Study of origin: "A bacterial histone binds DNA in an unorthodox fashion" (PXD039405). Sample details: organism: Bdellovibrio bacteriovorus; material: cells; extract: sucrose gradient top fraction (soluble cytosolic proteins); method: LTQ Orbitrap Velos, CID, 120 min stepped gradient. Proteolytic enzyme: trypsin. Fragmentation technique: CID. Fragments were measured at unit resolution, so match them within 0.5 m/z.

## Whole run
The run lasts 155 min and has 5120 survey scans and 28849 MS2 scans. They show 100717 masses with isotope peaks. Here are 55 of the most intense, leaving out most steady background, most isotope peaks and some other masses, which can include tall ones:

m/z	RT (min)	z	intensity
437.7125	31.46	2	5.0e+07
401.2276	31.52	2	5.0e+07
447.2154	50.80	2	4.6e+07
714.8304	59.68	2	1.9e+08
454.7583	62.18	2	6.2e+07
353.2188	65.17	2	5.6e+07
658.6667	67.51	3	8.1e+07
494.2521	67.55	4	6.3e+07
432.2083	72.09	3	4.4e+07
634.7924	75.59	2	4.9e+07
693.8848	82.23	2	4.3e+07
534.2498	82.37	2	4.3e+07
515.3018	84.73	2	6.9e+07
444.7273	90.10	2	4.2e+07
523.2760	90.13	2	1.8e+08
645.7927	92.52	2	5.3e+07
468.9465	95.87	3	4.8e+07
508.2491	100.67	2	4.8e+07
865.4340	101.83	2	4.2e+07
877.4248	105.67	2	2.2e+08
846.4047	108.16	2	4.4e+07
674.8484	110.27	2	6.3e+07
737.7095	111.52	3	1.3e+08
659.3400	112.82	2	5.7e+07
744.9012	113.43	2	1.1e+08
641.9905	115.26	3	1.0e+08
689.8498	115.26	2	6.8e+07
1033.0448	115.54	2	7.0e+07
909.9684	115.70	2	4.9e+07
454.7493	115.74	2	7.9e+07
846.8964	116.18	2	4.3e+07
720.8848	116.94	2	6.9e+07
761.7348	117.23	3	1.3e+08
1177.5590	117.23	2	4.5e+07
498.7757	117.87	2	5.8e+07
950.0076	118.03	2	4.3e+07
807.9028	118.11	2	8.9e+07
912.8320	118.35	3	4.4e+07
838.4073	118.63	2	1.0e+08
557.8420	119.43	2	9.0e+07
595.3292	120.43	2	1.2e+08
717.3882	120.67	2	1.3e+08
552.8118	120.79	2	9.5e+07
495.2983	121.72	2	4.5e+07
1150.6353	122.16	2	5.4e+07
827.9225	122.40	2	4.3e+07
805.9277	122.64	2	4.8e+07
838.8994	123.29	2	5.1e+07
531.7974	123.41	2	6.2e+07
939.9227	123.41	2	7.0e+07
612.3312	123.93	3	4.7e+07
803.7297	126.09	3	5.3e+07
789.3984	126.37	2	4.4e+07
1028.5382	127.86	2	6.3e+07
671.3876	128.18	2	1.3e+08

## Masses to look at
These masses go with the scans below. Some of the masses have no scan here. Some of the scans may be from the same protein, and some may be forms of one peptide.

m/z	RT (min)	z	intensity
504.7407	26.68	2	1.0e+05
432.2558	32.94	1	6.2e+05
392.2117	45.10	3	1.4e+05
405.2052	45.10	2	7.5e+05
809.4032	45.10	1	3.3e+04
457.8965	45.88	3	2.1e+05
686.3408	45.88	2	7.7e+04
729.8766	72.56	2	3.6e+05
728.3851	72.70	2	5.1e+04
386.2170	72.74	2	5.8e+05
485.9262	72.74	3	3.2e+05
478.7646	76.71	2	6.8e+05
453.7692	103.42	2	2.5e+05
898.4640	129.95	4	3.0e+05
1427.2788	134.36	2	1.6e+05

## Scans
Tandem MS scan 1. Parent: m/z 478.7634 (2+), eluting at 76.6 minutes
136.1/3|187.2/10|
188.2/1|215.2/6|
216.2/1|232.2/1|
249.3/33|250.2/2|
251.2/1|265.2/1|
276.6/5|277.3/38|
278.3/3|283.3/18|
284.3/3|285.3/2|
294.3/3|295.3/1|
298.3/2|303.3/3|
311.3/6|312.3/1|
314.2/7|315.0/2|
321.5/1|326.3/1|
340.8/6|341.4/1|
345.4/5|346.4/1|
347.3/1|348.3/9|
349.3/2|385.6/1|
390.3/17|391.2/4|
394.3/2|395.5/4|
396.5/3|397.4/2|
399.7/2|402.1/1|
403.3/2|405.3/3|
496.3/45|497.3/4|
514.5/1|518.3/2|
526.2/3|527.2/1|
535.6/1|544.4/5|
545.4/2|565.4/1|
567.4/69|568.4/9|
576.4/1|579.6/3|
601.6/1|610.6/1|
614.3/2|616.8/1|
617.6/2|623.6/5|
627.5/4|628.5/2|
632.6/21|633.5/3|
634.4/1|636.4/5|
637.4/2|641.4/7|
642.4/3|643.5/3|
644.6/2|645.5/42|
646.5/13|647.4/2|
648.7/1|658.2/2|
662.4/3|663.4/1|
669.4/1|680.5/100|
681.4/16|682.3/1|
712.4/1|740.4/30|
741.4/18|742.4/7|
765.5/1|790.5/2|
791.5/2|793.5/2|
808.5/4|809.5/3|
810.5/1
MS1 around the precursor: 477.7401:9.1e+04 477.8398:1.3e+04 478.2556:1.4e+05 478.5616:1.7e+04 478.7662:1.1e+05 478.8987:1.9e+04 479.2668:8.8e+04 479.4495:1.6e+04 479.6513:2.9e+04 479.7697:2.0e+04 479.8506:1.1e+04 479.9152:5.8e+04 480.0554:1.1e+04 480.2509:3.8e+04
Matched peaks: 496.3 -> y4; 567.4 -> y5 +A; 680.5 -> y6 +I; 340.8 -> y6(2+); 793.5 -> y7 +L; 277.3 -> b2 +YL; 390.3 -> b3 +I; 681.4 -> b6 +AGY; 662.4 -> y6-H2O; 249.3 -> a2; 391.2 -> b3 isotope; 497.3 -> y4 isotope; 568.4 -> y5 isotope; 682.3 -> b6 isotope
Proposed peptide: YLIAGYTR
How sure: very high

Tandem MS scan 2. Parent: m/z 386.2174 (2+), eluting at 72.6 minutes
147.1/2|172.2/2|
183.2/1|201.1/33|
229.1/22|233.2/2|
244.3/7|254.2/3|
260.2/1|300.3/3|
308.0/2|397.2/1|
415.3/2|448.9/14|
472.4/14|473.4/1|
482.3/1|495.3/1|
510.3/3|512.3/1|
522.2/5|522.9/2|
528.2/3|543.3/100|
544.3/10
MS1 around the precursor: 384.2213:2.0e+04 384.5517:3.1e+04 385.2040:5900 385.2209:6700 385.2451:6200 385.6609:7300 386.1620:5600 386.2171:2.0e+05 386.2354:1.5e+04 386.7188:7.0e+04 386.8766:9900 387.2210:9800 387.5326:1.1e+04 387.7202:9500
Matched peaks: 147.1 -> y1 +K; 244.3 -> y2 +P; 472.4 -> y4 +DI; 543.3 -> y5 +A; 229.1 -> b2 +DL; 300.3 -> b3 +A; 528.2 -> b5 +DI; 510.3 -> b5-H2O; 201.1 -> a2; 473.4 -> y4 isotope; 544.3 -> y5 isotope
Proposed peptide: DLADIPK
How sure: low
Close rivals: DIADIPK - low
Leucine and isoleucine cannot be told apart here.

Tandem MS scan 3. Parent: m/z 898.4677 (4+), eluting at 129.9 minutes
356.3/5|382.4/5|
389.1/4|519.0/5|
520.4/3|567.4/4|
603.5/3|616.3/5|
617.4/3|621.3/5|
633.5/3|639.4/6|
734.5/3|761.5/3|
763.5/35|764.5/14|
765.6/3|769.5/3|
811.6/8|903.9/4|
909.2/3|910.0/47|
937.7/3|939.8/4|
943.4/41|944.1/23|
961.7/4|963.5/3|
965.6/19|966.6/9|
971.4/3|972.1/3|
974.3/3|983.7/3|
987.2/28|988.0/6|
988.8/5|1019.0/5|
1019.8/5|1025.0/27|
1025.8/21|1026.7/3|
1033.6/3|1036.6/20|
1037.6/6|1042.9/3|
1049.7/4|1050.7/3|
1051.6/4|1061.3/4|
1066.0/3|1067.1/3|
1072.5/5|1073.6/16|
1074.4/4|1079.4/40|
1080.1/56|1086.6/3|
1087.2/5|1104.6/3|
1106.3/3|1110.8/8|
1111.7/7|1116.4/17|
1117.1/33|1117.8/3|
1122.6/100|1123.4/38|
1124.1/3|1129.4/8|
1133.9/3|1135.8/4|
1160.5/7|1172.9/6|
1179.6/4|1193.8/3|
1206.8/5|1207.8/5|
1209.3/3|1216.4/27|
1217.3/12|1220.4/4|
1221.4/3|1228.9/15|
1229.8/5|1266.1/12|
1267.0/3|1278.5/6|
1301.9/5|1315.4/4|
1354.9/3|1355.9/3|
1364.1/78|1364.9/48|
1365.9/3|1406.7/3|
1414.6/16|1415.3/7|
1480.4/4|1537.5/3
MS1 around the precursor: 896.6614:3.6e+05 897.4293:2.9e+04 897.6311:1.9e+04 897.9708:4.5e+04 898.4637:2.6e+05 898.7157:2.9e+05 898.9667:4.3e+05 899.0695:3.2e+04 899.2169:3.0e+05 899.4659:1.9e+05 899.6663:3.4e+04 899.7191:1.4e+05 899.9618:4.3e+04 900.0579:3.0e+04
Matched peaks: 567.4 -> y5; 763.5 -> y7 +PV; 965.6 -> y9 +SD; 1036.6 -> y10 +A; 1206.8 -> y12 +AV; 1129.4 -> y20(2+); 1172.9 -> y21(2+) +S; 1216.4 -> y22(2+) +S; 1266.1 -> y23(2+) +V; 1315.4 -> y24(2+) +V; 1364.1 -> y25(2+) +P; 943.4 -> y26(3+) +T; 987.2 -> y27(3+) +M; 1025.0 -> y28(3+) +N; 1079.4 -> y29(3+) +Y; 1122.6 -> y30(3+) +E; 356.3 -> b3 +IIE; 633.5 -> b5 +YN; 1160.5 -> b10; 1228.9 -> b21(2+); 1116.4 -> y30-H2O(3+); 1073.6 -> y29-H2O(3+) or y29-NH3(3+); 1414.6 -> y26(2+) or b25(2+); 966.6 -> y9 isotope; 1037.6 -> y10 isotope
Proposed peptide: IIEYNMTPVVSSWEQIDHLEAVASDPVGIHLK
How sure: very high

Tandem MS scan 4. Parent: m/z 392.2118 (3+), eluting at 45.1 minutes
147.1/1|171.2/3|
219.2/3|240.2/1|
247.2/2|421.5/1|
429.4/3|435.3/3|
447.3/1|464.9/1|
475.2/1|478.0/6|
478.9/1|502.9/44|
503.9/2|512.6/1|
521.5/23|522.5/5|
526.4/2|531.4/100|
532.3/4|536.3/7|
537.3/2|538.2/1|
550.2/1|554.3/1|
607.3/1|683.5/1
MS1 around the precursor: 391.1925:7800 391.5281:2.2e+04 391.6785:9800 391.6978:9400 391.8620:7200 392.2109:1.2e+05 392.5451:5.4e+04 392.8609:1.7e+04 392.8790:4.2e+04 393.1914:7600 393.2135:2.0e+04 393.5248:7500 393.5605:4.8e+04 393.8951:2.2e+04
Matched peaks: 429.4 -> y7(2+); 502.9 -> y8(2+) +F; 531.4 -> y9(2+) +G; 171.2 -> b2 +LG
Proposed peptide: LGFRPEEAQK
How sure: very high

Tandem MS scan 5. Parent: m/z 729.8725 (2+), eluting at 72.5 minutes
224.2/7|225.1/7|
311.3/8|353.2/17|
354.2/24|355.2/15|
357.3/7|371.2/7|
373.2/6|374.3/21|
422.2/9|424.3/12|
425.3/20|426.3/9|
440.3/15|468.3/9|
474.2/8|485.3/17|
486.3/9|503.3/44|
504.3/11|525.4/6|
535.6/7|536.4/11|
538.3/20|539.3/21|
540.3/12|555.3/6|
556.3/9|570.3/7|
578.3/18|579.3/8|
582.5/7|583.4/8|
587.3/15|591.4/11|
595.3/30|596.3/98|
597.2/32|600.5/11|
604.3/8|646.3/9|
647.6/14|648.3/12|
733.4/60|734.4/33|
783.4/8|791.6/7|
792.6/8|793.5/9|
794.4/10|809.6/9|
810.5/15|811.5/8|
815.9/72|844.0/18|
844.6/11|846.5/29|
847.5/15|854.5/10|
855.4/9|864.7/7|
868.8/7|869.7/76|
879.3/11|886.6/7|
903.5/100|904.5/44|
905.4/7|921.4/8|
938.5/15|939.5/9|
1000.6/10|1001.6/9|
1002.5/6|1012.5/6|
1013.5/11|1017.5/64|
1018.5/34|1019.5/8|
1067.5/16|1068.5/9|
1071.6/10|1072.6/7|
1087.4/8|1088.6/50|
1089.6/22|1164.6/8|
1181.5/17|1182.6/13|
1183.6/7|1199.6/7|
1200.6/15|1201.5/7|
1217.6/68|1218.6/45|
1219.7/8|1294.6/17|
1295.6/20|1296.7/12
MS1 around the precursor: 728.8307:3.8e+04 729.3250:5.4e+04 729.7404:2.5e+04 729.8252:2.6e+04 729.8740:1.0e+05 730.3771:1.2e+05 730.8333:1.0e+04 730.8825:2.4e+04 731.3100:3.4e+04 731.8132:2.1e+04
Matched peaks: 374.3 -> y3 +NIK; 503.3 -> y4 +E; 733.4 -> y6 +TE; 846.5 -> y7 +I; 903.5 -> y8 +G; 1017.5 -> y9 +N; 1088.6 -> y10 +A; 1217.6 -> y11 +E; 371.2 -> b3 +QIE; 556.3 -> b5 +AN; 357.3 -> y3-NH3; 485.3 -> y4-H2O; 1071.6 -> y10-NH3; 224.2 -> b2-H2O; 353.2 -> b3-H2O; 354.2 -> b3-NH3; 425.3 -> b4-NH3; 538.3 -> b5-H2O; 539.3 -> b5-NH3; 595.3 -> b6-H2O; 596.3 -> b6-NH3; 810.5 -> b8-NH3; 938.5 -> b9-H2O; 1067.5 -> b10-H2O; 1181.5 -> b11-H2O; 1294.6 -> b12-H2O; 1295.6 -> b12-NH3; 504.3 -> y4 isotope; 597.2 -> b6-NH3 isotope; 734.4 -> y6 isotope; 811.5 -> b8-NH3 isotope; 847.5 -> y7 isotope; 904.5 -> y8 isotope; 1018.5 -> y9 isotope; 1072.6 -> y10-NH3 isotope; 1089.6 -> y10 isotope; 1218.6 -> y11 isotope; 1296.7 -> b12-NH3 isotope
Proposed peptide: QIEANGITEENIK
How sure: very high

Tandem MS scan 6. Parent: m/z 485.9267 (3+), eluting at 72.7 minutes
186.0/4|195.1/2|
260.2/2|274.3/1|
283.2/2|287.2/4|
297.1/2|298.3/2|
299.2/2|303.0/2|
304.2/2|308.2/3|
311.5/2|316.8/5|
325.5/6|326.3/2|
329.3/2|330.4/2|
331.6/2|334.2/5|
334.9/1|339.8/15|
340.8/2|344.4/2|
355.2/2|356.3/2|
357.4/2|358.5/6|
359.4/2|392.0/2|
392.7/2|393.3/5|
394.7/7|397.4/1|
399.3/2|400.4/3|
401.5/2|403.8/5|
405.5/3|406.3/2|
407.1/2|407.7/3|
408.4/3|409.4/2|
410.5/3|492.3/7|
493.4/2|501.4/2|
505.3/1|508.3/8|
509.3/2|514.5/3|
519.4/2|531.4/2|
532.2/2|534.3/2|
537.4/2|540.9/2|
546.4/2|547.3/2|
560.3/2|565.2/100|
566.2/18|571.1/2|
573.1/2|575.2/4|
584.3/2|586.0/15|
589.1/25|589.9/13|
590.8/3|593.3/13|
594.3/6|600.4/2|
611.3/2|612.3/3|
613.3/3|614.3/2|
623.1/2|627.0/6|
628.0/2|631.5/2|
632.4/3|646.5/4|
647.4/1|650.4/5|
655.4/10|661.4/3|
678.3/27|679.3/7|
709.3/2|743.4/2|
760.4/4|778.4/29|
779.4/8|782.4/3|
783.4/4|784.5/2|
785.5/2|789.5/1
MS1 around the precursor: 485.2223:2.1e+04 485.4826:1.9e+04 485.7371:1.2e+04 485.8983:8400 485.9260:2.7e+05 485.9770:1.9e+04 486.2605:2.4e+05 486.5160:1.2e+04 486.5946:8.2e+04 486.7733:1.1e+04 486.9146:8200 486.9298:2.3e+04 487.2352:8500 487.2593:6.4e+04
Matched peaks: 393.3 -> y3 +VM(ox)K; 508.3 -> y4 +D; 565.2 -> y5 +G; 678.3 -> y6 +L; 339.8 -> y6(2+); 308.2 -> b3 +GHL; 492.3 -> b5 +AL; 593.3 -> b6 +T; 650.4 -> b7 +G; 778.4 -> b8 +Q; 655.4 -> b13(2+); 547.3 -> y5-H2O; 493.4 -> b5 isotope; 509.3 -> y4 isotope; 566.2 -> y5 isotope; 594.3 -> b6 isotope; 679.3 -> y6 isotope; 779.4 -> b8 isotope
Proposed peptide: GHLALTGQLGDVM(ox)K
How sure: very high

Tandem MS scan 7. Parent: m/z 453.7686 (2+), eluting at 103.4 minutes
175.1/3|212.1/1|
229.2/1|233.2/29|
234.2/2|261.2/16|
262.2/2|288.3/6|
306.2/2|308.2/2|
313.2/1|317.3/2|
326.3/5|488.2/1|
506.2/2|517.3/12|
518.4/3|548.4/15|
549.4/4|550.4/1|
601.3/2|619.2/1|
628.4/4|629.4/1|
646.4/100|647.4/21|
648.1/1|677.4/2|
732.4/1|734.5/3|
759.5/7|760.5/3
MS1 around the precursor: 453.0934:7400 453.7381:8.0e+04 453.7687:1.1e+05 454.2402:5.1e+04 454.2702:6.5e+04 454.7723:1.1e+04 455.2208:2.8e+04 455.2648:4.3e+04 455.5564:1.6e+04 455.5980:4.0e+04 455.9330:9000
Matched peaks: 317.3 -> y3 +GIK; 517.3 -> y5 +SL; 646.4 -> y6 +E; 759.5 -> y7 +L; 261.2 -> b2 +FL; 647.4 -> b6; 760.5 -> b7 +I; 628.4 -> y6-H2O; 233.2 -> a2; 518.4 -> y5 isotope
Proposed peptide: FLESLGIK
How sure: very high

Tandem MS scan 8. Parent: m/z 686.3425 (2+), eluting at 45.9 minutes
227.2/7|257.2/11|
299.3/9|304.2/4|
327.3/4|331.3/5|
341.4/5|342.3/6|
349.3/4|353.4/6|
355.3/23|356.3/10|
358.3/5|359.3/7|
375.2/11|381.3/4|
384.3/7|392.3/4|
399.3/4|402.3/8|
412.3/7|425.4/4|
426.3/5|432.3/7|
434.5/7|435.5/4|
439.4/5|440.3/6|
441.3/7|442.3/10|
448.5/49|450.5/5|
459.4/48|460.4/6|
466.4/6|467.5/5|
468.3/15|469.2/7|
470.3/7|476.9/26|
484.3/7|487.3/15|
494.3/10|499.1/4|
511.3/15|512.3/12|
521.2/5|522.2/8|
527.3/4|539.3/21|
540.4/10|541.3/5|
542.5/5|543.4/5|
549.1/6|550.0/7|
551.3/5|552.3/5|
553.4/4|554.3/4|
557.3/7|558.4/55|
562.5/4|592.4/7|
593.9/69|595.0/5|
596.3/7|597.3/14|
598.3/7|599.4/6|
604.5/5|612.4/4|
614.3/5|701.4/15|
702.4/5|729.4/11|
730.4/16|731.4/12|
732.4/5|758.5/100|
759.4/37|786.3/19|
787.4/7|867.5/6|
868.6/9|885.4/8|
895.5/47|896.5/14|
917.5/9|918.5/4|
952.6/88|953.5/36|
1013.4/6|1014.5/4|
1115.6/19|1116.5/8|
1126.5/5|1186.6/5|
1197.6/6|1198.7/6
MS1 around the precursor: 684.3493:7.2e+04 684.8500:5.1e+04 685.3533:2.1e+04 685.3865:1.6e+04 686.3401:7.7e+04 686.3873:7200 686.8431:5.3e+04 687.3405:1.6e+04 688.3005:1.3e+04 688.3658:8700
Matched peaks: 359.3 -> y3 +LAR; 487.3 -> y4 +Q; 701.4 -> y6 +DV; 758.5 -> y7 +G; 895.5 -> y8 +H; 448.5 -> y8(2+); 952.6 -> y9 +G; 476.9 -> y9(2+); 1115.6 -> y10 +Y; 558.4 -> y10(2+); 1186.6 -> y11 +A; 593.9 -> y11(2+); 257.2 -> b3 +ANA; 614.3 -> b6 +YGH; 786.3 -> b8 +GD; 885.4 -> b9 +V; 1013.4 -> b10 +Q; 1126.5 -> b11 +L; 1197.6 -> b12 +A; 402.3 -> b4-H2O; 596.3 -> b6-H2O; 597.3 -> b6-NH3; 867.5 -> b9-H2O; 702.4 -> y6 isotope; 759.4 -> y7 isotope; 787.4 -> b8 isotope; 896.5 -> y8 isotope; 953.5 -> y9 isotope; 1014.5 -> b10 isotope; 1116.5 -> y10 isotope
Proposed peptide: ANAYGHGDVQLAR
How sure: very high

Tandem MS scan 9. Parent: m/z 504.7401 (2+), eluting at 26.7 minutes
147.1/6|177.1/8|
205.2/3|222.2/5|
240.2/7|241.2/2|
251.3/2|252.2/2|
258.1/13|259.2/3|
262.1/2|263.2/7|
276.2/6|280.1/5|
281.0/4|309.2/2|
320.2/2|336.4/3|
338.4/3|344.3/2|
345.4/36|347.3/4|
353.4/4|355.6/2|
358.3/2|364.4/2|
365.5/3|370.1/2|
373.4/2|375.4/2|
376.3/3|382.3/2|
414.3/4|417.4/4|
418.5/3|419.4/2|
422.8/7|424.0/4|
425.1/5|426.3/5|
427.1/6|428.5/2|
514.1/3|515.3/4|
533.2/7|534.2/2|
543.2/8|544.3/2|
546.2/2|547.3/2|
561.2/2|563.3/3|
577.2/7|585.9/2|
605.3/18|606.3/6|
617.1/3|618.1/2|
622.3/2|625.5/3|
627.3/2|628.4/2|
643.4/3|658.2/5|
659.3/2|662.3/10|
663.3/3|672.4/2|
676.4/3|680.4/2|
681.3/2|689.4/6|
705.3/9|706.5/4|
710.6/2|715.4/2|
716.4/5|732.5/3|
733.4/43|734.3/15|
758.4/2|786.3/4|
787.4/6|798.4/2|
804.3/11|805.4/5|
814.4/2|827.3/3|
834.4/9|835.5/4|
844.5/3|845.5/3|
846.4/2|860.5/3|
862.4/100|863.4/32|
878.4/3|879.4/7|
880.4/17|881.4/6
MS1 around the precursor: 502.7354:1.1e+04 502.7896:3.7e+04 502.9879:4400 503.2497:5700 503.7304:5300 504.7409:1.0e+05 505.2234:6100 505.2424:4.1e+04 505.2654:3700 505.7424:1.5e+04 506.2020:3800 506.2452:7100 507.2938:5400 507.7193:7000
Matched peaks: 147.1 -> y1 +K; 276.2 -> y2 +E; 347.3 -> y3 +A; 533.2 -> y5 +EG; 689.4 -> y6 +R; 345.4 -> y6(2+); 804.3 -> y7 +D; 205.2 -> b2 +GF; 605.3 -> b5 +DRE; 662.3 -> b6 +G; 733.4 -> b7 +A; 862.4 -> b8 +E; 515.3 -> y5-H2O; 672.4 -> y6-NH3; 786.3 -> y7-H2O; 787.4 -> y7-NH3; 715.4 -> b7-H2O; 716.4 -> b7-NH3; 177.1 -> a2; 705.3 -> a7; 834.4 -> a8; 258.1 -> y2-H2O or y5-H2O(2+); 534.2 -> y5 isotope; 606.3 -> b5 isotope; 663.3 -> b6 isotope; 734.3 -> b7 isotope; 805.4 -> y7 isotope; 863.4 -> b8 isotope
Proposed peptide: GFDREGAEK
How sure: very high

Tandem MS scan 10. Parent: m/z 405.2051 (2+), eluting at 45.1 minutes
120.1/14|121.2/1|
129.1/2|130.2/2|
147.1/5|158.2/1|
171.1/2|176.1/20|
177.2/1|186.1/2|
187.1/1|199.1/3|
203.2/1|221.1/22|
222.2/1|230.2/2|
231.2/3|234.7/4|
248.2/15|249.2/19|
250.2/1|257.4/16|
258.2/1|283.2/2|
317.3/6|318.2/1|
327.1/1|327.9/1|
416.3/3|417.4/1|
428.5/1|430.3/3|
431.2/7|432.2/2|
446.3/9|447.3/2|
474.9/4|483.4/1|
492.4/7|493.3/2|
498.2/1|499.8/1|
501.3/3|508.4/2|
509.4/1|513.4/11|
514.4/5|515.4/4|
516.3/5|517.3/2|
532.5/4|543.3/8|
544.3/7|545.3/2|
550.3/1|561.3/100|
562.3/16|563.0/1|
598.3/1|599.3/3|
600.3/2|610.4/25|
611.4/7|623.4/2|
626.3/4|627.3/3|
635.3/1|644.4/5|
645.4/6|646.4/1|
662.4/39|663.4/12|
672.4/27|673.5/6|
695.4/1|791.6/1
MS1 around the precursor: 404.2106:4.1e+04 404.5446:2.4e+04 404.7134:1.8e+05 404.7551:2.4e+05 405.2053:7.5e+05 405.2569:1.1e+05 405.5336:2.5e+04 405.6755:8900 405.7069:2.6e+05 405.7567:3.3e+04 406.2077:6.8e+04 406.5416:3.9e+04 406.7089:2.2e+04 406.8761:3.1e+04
Matched peaks: 147.1 -> y1 +K; 317.3 -> y3 +GI; 446.3 -> y4 +E; 561.3 -> y5 +D; 662.4 -> y6 +T; 249.2 -> b2 +FT; 493.3 -> b4 +DE; 663.4 -> b6 +GI; 129.1 -> y1-H2O; 130.2 -> y1-NH3; 543.3 -> y5-H2O; 644.4 -> y6-H2O; 231.2 -> b2-H2O; 221.1 -> a2; 447.3 -> y4 isotope; 562.3 -> y5 isotope
Proposed peptide: FTDEGIK
How sure: very high

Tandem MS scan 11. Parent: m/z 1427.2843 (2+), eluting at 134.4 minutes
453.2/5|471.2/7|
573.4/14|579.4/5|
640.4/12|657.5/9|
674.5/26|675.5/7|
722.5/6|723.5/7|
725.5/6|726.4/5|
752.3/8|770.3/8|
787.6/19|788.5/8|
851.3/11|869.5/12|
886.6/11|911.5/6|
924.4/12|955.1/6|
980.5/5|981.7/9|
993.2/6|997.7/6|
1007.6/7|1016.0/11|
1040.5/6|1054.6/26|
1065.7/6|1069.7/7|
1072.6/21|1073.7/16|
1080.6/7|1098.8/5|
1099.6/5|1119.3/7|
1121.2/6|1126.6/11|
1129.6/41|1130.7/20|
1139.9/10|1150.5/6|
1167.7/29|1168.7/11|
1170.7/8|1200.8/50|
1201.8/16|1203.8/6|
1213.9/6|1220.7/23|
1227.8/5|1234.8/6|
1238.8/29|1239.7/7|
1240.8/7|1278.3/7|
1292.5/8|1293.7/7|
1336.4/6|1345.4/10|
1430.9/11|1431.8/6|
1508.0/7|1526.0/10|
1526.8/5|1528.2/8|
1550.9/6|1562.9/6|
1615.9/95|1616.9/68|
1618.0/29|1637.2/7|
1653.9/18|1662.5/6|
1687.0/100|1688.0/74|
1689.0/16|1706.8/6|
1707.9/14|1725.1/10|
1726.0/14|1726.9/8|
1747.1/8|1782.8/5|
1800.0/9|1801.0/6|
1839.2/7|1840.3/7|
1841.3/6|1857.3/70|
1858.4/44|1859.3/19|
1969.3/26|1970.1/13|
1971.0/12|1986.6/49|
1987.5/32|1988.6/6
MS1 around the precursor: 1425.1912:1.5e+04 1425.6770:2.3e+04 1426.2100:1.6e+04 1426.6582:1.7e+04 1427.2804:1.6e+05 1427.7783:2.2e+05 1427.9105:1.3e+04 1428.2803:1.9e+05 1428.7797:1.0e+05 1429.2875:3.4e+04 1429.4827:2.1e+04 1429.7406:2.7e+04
Matched peaks: 573.4 -> y5; 674.5 -> y6 +T; 787.6 -> y7 +L; 886.6 -> y8 +V; 1072.6 -> y10 +GE; 1129.6 -> y11 +G; 1200.8 -> y12 +A; 1615.9 -> y15 +WTQ; 1687.0 -> y16 +A; 1800.0 -> y17 +L; 1857.3 -> y18 +G; 993.2 -> y19(2+) +Q; 869.5 -> b9; 1054.6 -> b11 +QG; 1167.7 -> b12 +L; 1238.8 -> b13 +A; 1653.9 -> b16 +WTQ; 1725.1 -> b17 +A; 657.5 -> y6-NH3; 980.5 -> b10-NH3; 1220.7 -> b13-H2O; 1508.0 -> b15-H2O; 1707.9 -> b17-NH3; 675.5 -> y6 isotope; 788.5 -> y7 isotope; 1073.7 -> y10 isotope; 1130.7 -> y11 isotope; 1168.7 -> b12 isotope; 1201.8 -> y12 isotope; 1239.7 -> b13 isotope; 1616.9 -> y15 isotope; 1688.0 -> y16 isotope; 1801.0 -> y17 isotope; 1858.4 -> y18 isotope
Proposed peptide: IADSQVGVVQGLAWTQAGGEVLTIEALK
How sure: high

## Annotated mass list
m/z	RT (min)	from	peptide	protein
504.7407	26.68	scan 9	GFDREGAEK	alr
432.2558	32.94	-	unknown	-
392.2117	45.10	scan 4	LGFRPEEAQK	alr
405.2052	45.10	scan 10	FTDEGIK	lon2
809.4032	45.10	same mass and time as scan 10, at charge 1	FTDEGIK	lon2
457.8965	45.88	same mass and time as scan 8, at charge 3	ANAYGHGDVQLAR	alr
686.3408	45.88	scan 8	ANAYGHGDVQLAR	alr
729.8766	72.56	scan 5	QIEANGITEENIK	lon2
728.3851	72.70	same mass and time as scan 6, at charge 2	GHLALTGQLGDVM(ox)K	lon2
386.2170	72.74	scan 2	DLADIPK (I or L uncertain)	lon2
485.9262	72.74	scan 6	GHLALTGQLGDVM(ox)K	lon2
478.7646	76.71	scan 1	YLIAGYTR	lon2
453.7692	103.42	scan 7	FLESLGIK	alr
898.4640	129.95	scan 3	IIEYNMTPVVSSWEQIDHLEAVASDPVGIHLK	alr
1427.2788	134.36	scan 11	IADSQVGVVQGLAWTQAGGEVLTIEALK	lon2

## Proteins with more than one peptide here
- Scans 1, 2, 5, 6, 10 and 11: 6 peptides of Lon protease 2 (lon2, Q6MGP8). These scans cover residues 516-543, 595-622, 627-640 and 748-754 of its 801 residues.
- Scans 3, 4, 7, 8 and 9: 5 peptides of Alanine racemase (alr, Q6MIN0). These scans cover residues 39-59, 86-126 and 134-143 of its 402 residues.